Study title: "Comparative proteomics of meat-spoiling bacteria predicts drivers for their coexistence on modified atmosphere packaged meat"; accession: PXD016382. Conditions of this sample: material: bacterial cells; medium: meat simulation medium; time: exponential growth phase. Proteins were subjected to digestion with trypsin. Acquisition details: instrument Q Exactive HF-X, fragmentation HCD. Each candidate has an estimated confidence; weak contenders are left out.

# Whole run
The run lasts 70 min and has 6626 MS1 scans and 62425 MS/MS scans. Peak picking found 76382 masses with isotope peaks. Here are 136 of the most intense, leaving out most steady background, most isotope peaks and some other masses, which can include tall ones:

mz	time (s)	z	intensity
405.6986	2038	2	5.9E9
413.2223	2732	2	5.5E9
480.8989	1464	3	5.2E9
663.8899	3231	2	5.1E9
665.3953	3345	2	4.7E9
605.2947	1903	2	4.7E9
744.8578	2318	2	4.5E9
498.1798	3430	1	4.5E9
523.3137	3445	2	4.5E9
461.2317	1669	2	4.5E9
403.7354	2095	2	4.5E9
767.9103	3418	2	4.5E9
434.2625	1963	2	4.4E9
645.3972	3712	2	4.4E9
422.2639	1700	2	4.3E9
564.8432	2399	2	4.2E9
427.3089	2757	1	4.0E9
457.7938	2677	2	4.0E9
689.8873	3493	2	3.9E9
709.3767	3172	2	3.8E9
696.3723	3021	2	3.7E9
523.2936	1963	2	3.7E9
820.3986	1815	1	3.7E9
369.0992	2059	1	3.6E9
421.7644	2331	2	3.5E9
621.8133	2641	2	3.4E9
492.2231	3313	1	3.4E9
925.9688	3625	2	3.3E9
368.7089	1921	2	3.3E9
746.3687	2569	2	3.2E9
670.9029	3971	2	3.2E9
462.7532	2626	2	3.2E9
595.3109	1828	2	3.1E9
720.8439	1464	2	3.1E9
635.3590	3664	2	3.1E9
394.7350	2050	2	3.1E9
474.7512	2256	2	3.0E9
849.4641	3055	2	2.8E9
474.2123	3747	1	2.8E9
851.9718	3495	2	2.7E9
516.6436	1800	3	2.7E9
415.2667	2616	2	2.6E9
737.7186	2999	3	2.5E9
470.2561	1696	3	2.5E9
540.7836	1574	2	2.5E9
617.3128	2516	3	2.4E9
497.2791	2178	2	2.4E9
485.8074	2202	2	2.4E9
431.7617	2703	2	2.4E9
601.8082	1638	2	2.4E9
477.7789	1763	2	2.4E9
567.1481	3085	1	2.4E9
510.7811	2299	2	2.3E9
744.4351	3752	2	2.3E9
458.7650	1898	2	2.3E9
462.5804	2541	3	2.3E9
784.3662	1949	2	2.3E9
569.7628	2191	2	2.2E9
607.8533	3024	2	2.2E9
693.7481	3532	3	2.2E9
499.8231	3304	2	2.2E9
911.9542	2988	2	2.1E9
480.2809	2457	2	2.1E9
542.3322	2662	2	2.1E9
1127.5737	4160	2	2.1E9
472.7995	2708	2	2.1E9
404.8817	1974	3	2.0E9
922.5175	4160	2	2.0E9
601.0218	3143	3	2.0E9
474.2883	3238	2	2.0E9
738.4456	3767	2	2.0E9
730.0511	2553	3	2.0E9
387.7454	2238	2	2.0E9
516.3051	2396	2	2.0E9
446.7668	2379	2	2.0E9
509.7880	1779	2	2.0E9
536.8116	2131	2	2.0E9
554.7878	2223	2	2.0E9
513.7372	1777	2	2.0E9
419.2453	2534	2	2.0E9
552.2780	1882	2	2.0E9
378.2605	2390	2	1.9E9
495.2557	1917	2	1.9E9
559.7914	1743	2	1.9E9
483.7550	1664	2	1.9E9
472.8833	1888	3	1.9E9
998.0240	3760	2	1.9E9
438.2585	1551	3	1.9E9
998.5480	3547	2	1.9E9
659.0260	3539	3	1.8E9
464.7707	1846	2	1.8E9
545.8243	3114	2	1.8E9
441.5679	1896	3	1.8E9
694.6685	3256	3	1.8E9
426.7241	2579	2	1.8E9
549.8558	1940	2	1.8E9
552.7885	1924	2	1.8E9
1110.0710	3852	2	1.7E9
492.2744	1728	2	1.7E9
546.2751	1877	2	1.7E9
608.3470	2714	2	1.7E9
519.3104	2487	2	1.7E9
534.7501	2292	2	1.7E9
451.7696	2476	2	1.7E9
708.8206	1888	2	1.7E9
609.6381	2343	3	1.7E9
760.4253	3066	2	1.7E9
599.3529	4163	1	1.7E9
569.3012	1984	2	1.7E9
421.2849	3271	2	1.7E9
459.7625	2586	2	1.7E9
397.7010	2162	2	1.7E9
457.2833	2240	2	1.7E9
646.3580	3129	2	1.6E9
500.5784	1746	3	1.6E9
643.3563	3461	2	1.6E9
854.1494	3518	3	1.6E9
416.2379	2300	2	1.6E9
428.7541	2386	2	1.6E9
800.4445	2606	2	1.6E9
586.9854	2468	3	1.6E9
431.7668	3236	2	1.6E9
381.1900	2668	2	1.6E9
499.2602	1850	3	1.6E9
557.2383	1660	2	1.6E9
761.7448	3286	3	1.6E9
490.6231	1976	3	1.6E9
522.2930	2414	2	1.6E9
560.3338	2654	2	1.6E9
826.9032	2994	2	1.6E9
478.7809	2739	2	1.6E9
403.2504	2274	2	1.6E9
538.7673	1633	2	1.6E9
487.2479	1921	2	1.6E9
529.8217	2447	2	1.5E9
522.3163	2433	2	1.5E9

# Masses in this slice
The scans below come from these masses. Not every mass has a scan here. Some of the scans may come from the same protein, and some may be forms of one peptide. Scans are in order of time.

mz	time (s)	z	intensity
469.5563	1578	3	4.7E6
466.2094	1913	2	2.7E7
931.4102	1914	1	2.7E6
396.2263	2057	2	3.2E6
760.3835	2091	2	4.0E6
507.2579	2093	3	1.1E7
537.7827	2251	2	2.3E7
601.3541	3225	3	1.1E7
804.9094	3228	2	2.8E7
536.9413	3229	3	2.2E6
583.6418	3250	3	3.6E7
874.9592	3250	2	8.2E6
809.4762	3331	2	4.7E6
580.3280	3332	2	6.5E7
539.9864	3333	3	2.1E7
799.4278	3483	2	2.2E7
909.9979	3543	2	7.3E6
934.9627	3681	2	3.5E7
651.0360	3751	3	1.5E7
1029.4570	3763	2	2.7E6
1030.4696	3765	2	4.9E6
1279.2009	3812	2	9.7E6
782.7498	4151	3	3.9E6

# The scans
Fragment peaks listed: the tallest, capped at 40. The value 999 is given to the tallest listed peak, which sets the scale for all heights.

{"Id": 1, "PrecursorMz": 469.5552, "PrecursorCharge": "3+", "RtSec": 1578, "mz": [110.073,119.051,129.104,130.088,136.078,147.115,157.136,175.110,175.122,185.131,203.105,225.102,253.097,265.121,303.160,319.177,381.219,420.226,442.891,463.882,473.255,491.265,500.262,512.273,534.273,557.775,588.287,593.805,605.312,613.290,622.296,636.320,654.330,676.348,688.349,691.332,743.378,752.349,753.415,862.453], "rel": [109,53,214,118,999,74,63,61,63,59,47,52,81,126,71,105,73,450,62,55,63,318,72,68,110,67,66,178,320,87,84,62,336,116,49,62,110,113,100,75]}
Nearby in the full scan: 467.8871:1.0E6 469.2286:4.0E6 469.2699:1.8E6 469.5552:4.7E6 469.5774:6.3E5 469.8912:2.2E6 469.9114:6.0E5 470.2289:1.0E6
Peak labels: y1 = 147.115 | y3 = 381.219 | y5 = 605.312 | y5 2+ = 303.160 | y6 = 676.348 | y8 = 862.453 | y9 2+ = 500.262 | y10 2+ = 557.775 | y11 2+ = 622.296 | y1-H2O = 129.104 | y1-NH3 = 130.088 | y5-NH3 = 588.287 | y11-H2O 2+ = 613.290 | a2 = 265.121 | precursor-NH3 3+ = 463.882 | int. HS = 225.102 | int. DH = 253.097 | imm H = 110.073 | imm Y = 136.078
Interpretation: YEDHSVASHSFK
Probability: 99%
Further peaks fit a co-eluting peptide: KFSGNAM(ox)YATSGR, charge 3, m/z 469.23; its peaks: y1 = 175.122 | y3 = 319.177 | y4 = 420.226 | y5 = 491.265 | b5 = 534.273 | y6 = 654.330 | b7 = 752.349

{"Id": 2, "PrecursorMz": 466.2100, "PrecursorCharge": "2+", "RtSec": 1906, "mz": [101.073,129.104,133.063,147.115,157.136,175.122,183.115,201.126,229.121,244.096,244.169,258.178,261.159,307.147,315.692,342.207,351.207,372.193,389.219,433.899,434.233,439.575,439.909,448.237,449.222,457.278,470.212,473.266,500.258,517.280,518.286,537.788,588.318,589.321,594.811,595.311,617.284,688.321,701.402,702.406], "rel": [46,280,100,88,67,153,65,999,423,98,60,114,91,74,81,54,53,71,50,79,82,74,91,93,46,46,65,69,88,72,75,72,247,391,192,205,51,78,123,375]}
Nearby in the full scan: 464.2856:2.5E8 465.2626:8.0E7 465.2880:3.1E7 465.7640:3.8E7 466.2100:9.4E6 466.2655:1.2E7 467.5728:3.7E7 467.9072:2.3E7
Peak labels: y1 = 147.115 | y2 = 307.147 | y3 = 470.212 | y4 = 617.284 | y5 = 688.321 | b2 = 244.096 | y1-H2O = 129.104 | imm Q = 101.073
Interpretation: DQAFYC(cam)K
Probability: 90%

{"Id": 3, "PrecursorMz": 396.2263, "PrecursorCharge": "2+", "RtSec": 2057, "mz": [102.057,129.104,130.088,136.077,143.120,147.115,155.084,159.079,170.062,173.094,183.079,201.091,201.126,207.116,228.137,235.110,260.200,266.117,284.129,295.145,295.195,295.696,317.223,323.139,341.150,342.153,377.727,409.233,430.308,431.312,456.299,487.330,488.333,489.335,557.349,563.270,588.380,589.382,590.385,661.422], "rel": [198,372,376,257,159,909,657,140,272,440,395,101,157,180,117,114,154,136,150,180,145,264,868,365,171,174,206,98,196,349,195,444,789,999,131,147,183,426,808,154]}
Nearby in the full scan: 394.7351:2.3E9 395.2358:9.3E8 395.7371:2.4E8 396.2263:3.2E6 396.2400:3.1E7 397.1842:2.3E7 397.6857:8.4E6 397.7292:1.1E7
Peak labels: y4 = 456.299 | y5 = 557.349 | b2 = 235.110 | a2 = 207.116 | imm Y = 136.077
Interpretation: YATPALR
Probability: 80%

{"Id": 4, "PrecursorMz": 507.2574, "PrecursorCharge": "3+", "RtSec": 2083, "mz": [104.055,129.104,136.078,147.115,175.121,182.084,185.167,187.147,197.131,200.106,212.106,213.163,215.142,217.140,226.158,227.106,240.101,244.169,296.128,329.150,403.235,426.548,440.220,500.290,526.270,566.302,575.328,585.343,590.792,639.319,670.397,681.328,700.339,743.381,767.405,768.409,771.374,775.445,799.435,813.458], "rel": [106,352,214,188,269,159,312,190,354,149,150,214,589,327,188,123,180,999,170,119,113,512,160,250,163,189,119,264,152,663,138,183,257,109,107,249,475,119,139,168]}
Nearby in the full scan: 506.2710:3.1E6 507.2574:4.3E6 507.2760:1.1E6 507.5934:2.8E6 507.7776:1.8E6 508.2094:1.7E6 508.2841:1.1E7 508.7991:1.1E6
Peak labels: y1 = 175.121 | y3 = 403.235 | y4 = 566.302 | y5 = 681.328 | y8 2+ = 526.270 | y9 2+ = 590.792 | y10 2+ = 639.319 | y10 3+ = 426.548 | a2 = 215.142 | imm Y = 136.078
Interpretation: ELPENQKDYLDR
Probability: 99%

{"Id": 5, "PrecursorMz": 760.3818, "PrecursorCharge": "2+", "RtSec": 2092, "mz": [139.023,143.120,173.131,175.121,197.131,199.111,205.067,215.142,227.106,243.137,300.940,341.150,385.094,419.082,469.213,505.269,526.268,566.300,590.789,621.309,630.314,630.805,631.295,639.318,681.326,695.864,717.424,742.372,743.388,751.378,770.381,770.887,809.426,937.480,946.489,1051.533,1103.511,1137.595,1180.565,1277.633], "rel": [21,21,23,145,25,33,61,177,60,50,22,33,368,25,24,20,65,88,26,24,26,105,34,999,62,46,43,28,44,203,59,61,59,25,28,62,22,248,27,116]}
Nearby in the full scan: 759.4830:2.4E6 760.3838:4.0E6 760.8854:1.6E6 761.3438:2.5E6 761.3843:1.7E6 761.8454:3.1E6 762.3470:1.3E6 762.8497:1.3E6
The same neutral mass as scan 4, at another charge and at about the same time. The peaks in common include scan 4's y1, y4, y5, y8 2+, y9 2+ and y10 2+.
Peak labels: y1 = 175.121 | y4 = 566.300 | y5 = 681.326 | y6 = 809.426 | y7 = 937.480 | y8 = 1051.533 | y8 2+ = 526.268 | y9 = 1180.565 | y9 2+ = 590.789 | y10 = 1277.633 | y10 2+ = 639.318 | y11 2+ = 695.864 | b2 = 243.137 | y10-H2O 2+ = 630.314 | y10-NH3 2+ = 630.805 | a2 = 215.142 | precursor-H2O 2+ = 751.378 | int. PE-CO = 199.111 | int. PE = 227.106 | int. PEN = 341.150 | int. PENQ = 469.213
Interpretation: ELPENQKDYLDR
Probability: 99%

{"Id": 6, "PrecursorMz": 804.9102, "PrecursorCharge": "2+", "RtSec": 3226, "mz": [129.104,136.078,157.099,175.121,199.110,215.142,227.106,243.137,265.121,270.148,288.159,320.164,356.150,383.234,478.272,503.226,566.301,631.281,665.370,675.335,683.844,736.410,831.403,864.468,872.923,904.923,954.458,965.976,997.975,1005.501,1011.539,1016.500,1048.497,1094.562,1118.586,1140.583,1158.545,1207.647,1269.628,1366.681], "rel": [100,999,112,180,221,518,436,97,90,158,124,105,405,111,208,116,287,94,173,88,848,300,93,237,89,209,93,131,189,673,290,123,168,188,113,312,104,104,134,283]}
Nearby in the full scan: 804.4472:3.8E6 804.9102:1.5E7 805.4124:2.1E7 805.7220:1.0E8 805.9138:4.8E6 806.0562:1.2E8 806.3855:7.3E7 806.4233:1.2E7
Peak labels: y1 = 175.121 | y4 = 566.301 | y5 = 665.370 | y6 = 736.410 | y7 = 864.468 | y8 = 1011.539 | y9 = 1140.583 | y10 = 1269.628 | y11 = 1366.681 | y11 2+ = 683.844 | b2 = 243.137 | y11-NH3 2+ = 675.335 | a2 = 215.142 | int. PE-CO = 199.110 | int. PE = 227.106 | int. PEE = 356.150 | int. PEEFQ = 631.281 | imm Y = 136.078
Interpretation: EIPEEFQAVYLDR
Probability: 99%

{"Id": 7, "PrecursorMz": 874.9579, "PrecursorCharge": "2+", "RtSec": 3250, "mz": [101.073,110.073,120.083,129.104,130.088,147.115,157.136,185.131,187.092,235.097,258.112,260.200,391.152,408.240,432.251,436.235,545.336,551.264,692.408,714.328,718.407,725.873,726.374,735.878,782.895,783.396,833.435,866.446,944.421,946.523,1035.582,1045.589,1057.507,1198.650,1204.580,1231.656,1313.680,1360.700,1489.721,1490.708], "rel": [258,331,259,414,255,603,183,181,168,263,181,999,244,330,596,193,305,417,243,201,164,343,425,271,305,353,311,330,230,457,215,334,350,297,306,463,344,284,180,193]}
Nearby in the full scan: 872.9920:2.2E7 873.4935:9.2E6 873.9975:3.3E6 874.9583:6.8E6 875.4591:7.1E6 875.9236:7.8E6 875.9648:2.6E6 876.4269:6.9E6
Peak labels: y1 = 147.115 | y2 = 260.200 | y4 = 432.251 | y5 = 545.336 | y6 = 692.408 | y9 = 1035.582 | y10 = 1198.650 | y11 = 1313.680 | y12 2+ = 725.873 | y13 2+ = 782.895 | b2 = 185.131 | b4 = 436.235 | b5 = 551.264 | b6 = 714.328 | b8 = 944.421 | b9 = 1057.507 | b10 = 1204.580 | b13 = 1489.721 | y1-H2O = 129.104 | y1-NH3 = 130.088 | a2 = 157.136 | a4 = 408.240 | precursor-NH3 2+ = 866.446 | imm H = 110.073 | imm F = 120.083 | y12 2+ 13C = 726.374 | y13 2+ 13C = 783.396
Interpretation: ALNHDYTELFIGDIK
Probability: 99%
Further peaks fit a co-eluting peptide: MMQEGEVLDIDEITK, charge 2, m/z 875.93; its peaks: b3 = 391.152 | y6 = 718.407 | y7 = 833.435 | y8 = 946.523 | y9 = 1045.589 | y11 = 1231.656 | y12 = 1360.700

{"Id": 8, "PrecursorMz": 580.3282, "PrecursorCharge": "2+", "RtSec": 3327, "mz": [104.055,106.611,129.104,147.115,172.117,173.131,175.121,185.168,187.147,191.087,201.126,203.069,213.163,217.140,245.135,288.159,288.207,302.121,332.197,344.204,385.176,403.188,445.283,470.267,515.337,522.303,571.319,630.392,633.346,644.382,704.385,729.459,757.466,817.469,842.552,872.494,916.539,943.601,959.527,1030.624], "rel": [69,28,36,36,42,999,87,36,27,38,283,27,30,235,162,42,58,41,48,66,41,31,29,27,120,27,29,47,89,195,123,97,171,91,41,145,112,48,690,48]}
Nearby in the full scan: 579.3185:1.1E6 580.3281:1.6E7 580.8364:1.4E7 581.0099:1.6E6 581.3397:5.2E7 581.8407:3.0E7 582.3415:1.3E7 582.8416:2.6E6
Peak labels: y1 = 175.121 | y2 = 288.207 | y4 = 515.337 | y5 = 644.382 | y6 = 757.466 | y7 = 872.494 | y8 = 959.527 | b2 = 201.126 | b3 = 288.159 | b4 = 403.188 | b4-H2O = 385.176 | a2 = 173.131 | precursor-H2O 2+ = 571.319 | int. SD = 203.069 | int. LENI = 470.267
Interpretation: SLSDLENIIR
Probability: 99%

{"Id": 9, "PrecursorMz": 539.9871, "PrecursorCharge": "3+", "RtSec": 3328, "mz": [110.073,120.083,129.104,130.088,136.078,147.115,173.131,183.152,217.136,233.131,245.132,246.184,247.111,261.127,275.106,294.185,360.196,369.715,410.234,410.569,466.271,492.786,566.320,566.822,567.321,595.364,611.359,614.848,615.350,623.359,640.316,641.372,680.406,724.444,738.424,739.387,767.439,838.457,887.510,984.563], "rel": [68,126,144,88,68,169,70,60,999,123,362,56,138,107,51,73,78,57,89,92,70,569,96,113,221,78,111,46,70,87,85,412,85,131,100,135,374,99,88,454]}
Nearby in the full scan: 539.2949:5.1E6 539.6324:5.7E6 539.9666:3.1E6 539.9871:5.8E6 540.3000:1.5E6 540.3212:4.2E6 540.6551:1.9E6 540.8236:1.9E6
Peak labels: y1 = 147.115 | y2 = 294.185 | y4 = 466.271 | y5 = 567.321 | y6 = 680.406 | y7 = 767.439 | b6 = 641.372 | b7 = 738.424 | b7 2+ = 369.715 | y1-H2O = 129.104 | y1-NH3 = 130.088 | b6-H2O = 623.359 | imm F = 120.083
Interpretation: KVQLGDPLSLTTAFK
Probability: 99%

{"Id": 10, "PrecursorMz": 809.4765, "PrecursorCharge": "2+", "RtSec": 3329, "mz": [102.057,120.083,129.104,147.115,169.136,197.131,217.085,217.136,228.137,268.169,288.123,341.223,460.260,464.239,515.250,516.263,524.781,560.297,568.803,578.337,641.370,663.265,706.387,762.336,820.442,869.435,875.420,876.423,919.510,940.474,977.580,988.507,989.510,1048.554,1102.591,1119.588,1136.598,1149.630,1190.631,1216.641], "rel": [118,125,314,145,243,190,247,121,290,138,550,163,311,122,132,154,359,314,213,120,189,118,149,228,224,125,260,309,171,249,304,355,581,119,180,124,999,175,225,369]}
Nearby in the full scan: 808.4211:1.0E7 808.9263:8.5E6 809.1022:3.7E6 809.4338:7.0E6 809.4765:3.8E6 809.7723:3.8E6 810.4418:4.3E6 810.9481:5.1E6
Peak labels: y1 = 147.115 | y9 = 977.580 | y11 = 1149.630 | b6 = 641.370 | imm F = 120.083
Interpretation: KVQLGDPLSLTTAFK
Probability: 60%

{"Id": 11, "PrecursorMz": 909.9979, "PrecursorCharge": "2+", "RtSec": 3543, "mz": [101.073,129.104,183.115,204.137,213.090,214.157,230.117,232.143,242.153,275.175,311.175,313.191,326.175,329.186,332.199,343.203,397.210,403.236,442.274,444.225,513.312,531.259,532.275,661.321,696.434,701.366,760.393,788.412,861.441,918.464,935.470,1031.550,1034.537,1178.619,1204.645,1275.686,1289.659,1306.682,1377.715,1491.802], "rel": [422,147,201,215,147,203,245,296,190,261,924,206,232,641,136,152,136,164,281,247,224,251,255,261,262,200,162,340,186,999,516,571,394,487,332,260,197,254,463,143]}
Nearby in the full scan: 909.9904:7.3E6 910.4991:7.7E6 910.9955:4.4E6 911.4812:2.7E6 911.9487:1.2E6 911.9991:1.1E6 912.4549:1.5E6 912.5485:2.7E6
Peak labels: y2 = 204.137 | y3 = 275.175 | y4 = 403.236 | y5 = 532.275 | y6 = 661.321 | y7 = 760.393 | y8 = 861.441 | y9 = 918.464 | y10 = 1031.550 | y11 = 1178.619 | y12 = 1306.682 | y13 = 1377.715 | b3 = 329.186 | b4 = 442.274 | b5 = 513.312 | y1-H2O = 129.104 | y12-NH3 = 1289.659 | b2-H2O = 183.115 | b3-H2O = 311.175 | int. QI-CO = 214.157 | int. TQ = 230.117 | int. QI = 242.153 | int. QIA = 313.191 | int. TQI = 343.203 | imm Q = 101.073
Interpretation: VTQIAQFLGTVEEQAGK
Probability: 99%

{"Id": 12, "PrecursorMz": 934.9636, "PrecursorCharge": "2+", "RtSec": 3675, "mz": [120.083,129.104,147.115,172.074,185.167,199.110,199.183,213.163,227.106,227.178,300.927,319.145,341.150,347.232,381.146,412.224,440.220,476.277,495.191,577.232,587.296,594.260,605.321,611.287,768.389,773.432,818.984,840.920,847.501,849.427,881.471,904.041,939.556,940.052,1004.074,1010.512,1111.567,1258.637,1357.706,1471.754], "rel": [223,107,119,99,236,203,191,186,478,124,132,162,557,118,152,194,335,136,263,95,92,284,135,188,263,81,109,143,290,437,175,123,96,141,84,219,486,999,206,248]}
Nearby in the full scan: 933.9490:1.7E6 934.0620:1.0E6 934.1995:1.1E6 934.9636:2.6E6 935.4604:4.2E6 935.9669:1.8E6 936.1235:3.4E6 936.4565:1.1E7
Peak labels: y1 = 147.115 | y3 = 347.232 | y4 = 476.277 | y5 = 605.321 | y6 = 768.389 | y7 = 881.471 | y8 = 1010.512 | y9 = 1111.567 | y10 = 1258.637 | y11 = 1357.706 | y12 = 1471.754 | y14 2+ = 849.427 | b2 = 172.074 | b6 = 611.287 | y1-H2O = 129.104 | y14-NH3 2+ = 840.920 | b4-NH3 = 381.146 | b5-NH3 = 495.191 | b6-NH3 = 594.260 | int. PE-CO = 199.110 | int. PE = 227.106 | int. NPE = 341.150 | int. PENV = 440.220 | imm F = 120.083
Interpretation: GNPENVFTEIYEESLK
Probability: 99%

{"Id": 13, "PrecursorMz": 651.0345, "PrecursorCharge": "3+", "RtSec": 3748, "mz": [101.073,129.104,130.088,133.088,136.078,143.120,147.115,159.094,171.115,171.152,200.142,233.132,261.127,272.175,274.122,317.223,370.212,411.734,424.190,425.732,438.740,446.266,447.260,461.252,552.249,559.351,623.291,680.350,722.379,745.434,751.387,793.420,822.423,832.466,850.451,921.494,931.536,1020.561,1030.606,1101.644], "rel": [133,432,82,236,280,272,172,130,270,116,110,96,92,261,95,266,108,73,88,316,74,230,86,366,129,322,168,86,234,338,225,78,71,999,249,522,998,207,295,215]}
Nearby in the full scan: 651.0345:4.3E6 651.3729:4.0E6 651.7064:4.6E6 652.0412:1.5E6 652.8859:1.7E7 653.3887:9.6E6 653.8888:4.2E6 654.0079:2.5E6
Peak labels: y1 = 147.115 | y3 = 317.223 | y4 = 446.266 | y5 = 559.351 | y6 = 745.434 | y7 = 832.466 | y8 = 931.536 | y9 = 1030.606 | y10 = 1101.644 | b2 = 171.115 | b7 = 850.451 | b7 2+ = 425.732 | b8 = 921.494 | b8 2+ = 461.252 | b9 = 1020.561 | y1-H2O = 129.104 | y1-NH3 = 130.088 | a2 = 143.120 | int. AK = 200.142 | int. PY-CO = 233.132 | int. PY = 261.127 | int. SW = 274.122 | int. PYY = 424.190 | int. PYYQ = 552.249 | int. PYYQA = 623.291 | imm Q = 101.073 | imm Y = 136.078 | imm W = 159.094
Interpretation: VAKPYYQAVVSWLEGIK
Probability: 99%

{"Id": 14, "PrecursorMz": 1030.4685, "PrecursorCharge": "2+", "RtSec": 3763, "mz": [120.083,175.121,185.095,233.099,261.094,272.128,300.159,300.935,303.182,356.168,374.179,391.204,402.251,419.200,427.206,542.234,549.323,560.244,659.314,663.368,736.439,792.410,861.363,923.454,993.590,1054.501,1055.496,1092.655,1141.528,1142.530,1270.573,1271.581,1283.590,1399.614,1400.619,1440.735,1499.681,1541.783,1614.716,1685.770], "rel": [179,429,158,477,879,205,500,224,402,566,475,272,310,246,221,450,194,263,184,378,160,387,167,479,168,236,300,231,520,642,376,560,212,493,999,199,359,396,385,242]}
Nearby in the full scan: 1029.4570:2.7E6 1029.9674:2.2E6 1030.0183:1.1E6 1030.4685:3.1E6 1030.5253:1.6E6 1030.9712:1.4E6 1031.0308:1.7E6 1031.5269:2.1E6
Peak labels: y1 = 175.121 | y2 = 303.182 | y3 = 402.251 | y4 = 549.323 | y5 = 663.368 | y6 = 792.410 | y7 = 923.454 | y8 = 1054.501 | y9 = 1141.528 | y10 = 1270.573 | y11 = 1399.614 | b2 = 261.094 | b3 = 374.179 | b5 = 560.244 | b6 = 659.314 | b3-H2O = 356.168 | b4-H2O = 427.206 | b5-H2O = 542.234 | a2 = 233.099 | int. LAD = 300.159 | imm F = 120.083 | y8 13C = 1055.496 | y9 13C = 1142.530 | y10 13C = 1271.581 | y11 13C = 1400.619
Interpretation: EMLADVEESMMENFVQR at M+2
Probability: 99%

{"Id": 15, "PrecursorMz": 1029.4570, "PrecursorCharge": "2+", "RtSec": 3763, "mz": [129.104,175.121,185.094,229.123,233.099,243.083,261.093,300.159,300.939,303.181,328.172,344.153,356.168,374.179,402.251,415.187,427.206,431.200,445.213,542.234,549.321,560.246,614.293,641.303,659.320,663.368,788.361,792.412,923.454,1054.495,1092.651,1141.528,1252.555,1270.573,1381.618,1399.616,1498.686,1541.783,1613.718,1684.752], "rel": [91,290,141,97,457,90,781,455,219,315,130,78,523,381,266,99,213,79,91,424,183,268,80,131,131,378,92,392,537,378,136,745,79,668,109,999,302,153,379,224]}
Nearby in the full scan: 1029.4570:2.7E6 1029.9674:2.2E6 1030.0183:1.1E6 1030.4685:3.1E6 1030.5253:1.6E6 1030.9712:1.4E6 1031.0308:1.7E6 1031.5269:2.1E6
Peak labels: y1 = 175.121 | y2 = 303.181 | y3 = 402.251 | y4 = 549.321 | y5 = 663.368 | y6 = 792.412 | y7 = 923.454 | y8 = 1054.495 | y9 = 1141.528 | y10 = 1270.573 | y11 = 1399.616 | y12 = 1498.686 | y13 = 1613.718 | y14 = 1684.752 | b2 = 261.093 | b3 = 374.179 | b4 = 445.213 | b5 = 560.246 | b6 = 659.320 | b7 = 788.361 | y10-H2O = 1252.555 | y11-H2O = 1381.618 | b2-H2O = 243.083 | b3-H2O = 356.168 | b4-H2O = 427.206 | b5-H2O = 542.234 | b6-H2O = 641.303 | a2 = 233.099 | int. VE = 229.123 | int. LAD = 300.159 | int. DVE = 344.153 | int. ADVE = 415.187 | int. MLAD = 431.200
Interpretation: EMLADVEESMMENFVQR
Probability: 90%

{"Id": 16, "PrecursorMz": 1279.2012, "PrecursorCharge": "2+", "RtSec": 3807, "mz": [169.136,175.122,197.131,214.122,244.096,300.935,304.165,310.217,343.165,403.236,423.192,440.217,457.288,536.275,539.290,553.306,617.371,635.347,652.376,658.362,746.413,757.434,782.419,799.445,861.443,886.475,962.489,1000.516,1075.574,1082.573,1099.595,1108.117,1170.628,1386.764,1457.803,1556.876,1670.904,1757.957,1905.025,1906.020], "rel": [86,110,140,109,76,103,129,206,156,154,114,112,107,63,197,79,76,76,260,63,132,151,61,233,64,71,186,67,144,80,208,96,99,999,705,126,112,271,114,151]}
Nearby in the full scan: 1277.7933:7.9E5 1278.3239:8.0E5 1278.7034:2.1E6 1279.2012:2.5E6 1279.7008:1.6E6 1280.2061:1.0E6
Peak labels: y1 = 175.122 | y2 = 304.165 | y3 = 403.236 | y5 = 617.371 | y6 = 746.413 | y7 = 861.443 | y8 = 962.489 | y9 = 1075.574 | y12 = 1386.764 | y13 = 1457.803 | y14 = 1556.876 | y15 = 1670.904 | y16 = 1757.957 | y17 = 1905.025 | b2 = 214.122 | b3 = 343.165 | b4 = 440.217 | b5 = 539.290 | b6 = 652.376 | b7 = 799.445 | b8 = 886.475 | b9 = 1000.516 | b10 = 1099.595 | b11 = 1170.628 | b4-NH3 = 423.192 | b6-NH3 = 635.347 | b7-NH3 = 782.419 | b10-NH3 = 1082.573 | int. PV-CO = 169.136 | int. PV = 197.131 | int. NE = 244.096 | int. PVL = 310.217 | int. PVLF = 457.288 | int. PVLFSN = 658.362 | y17 13C = 1906.020
Interpretation: VNEPVLFSNVAPTLLTDETIVER at M+1
Probability: 99%

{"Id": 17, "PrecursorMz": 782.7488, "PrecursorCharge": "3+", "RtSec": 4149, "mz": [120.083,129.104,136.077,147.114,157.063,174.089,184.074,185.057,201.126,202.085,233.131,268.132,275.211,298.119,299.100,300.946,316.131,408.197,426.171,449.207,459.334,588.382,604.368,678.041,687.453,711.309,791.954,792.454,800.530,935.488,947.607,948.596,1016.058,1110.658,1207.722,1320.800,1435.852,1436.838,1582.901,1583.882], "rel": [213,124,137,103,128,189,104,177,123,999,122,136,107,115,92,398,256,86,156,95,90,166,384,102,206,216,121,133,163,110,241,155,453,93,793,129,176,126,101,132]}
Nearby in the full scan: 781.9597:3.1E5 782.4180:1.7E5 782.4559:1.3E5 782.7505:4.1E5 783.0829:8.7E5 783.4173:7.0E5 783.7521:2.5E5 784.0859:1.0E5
Peak labels: y1 = 147.114 | y2 = 275.211 | y4 = 459.334 | y5 = 588.382 | y6 = 687.453 | y7 = 800.530 | y8 = 947.607 | y9 = 1110.658 | y10 = 1207.722 | y10 2+ = 604.368 | y11 = 1320.800 | y12 = 1435.852 | y13 = 1582.901 | y13 2+ = 791.954 | y17 2+ = 1016.058 | b2 = 202.085 | b3 = 316.131 | y1-H2O = 129.104 | b2-H2O = 184.074 | b2-NH3 = 185.057 | b3-H2O = 298.119 | b3-NH3 = 299.100 | a2 = 174.089 | int. PYF = 408.197 | int. YFD = 426.171 | int. PSTY = 449.207 | int. PSTYFD = 711.309 | imm F = 120.083 | imm Y = 136.077 | y13 2+ 13C = 792.454
Interpretation: NSNPSTYFDLPYFIVEALKK
Probability: 99%

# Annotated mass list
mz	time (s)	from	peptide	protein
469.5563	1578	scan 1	YEDHSVASHSFK	HD domain-containing protein (A0AAW9K2Q4)
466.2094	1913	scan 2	DQAFYC(cam)K	M24 family metallopeptidase (A0AAW9JS46)
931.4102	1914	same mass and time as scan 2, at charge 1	DQAFYC(cam)K	M24 family metallopeptidase (A0AAW9JS46)
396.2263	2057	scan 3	YATPALR (uncertain)	HD domain-containing protein (A0AAW9K2Q4), if the peptide is right
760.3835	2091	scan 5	ELPENQKDYLDR	M24 family metallopeptidase (A0AAW9JS46)
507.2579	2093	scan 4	ELPENQKDYLDR	M24 family metallopeptidase (A0AAW9JS46)
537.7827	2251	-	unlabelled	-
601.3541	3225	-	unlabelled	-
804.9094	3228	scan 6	EIPEEFQAVYLDR	HD domain-containing protein (A0AAW9K2Q4)
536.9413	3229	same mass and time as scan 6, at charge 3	EIPEEFQAVYLDR	HD domain-containing protein (A0AAW9K2Q4)
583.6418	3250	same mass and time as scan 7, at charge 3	ALNHDYTELFIGDIK	HD domain-containing protein (A0AAW9K2Q4)
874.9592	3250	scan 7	ALNHDYTELFIGDIK	HD domain-containing protein (A0AAW9K2Q4)
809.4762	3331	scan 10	KVQLGDPLSLTTAFK (uncertain)	M24 family metallopeptidase (A0AAW9JS46), if the peptide is right
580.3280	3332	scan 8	SLSDLENIIR	HD domain-containing protein (A0AAW9K2Q4)
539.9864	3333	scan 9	KVQLGDPLSLTTAFK	M24 family metallopeptidase (A0AAW9JS46)
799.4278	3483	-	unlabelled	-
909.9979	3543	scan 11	VTQIAQFLGTVEEQAGK	HD domain-containing protein (A0AAW9K2Q4)
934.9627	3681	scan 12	GNPENVFTEIYEESLK	HD domain-containing protein (A0AAW9K2Q4)
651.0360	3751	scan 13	VAKPYYQAVVSWLEGIK	M24 family metallopeptidase (A0AAW9JS46)
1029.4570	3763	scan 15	EMLADVEESMMENFVQR	HD domain-containing protein (A0AAW9K2Q4)
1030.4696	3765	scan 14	EMLADVEESMMENFVQR at M+2	HD domain-containing protein (A0AAW9K2Q4)
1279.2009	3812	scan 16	VNEPVLFSNVAPTLLTDETIVER at M+1	M24 family metallopeptidase (A0AAW9JS46)
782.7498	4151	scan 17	NSNPSTYFDLPYFIVEALKK	M24 family metallopeptidase (A0AAW9JS46)

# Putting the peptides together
- Scans 1, 6, 7, 8, 11, 12, 14 and 15: 7 peptides of HD domain-containing protein (RAK27_08835, A0AAW9K2Q4). These scans cover residues 9-18, 25-53, 64-78, 90-119 and 152-167 of its 213 residues. Scan 3 may belong here too.
- Scans 2, 4, 5, 9, 13, 16 and 17: 6 peptides of M24 family metallopeptidase (RAK27_07150, A0AAW9JS46). These scans cover residues 12-34, 152-171, 266-280, 296-324 and 458-464 of its 464 residues. Scan 10 may belong here too.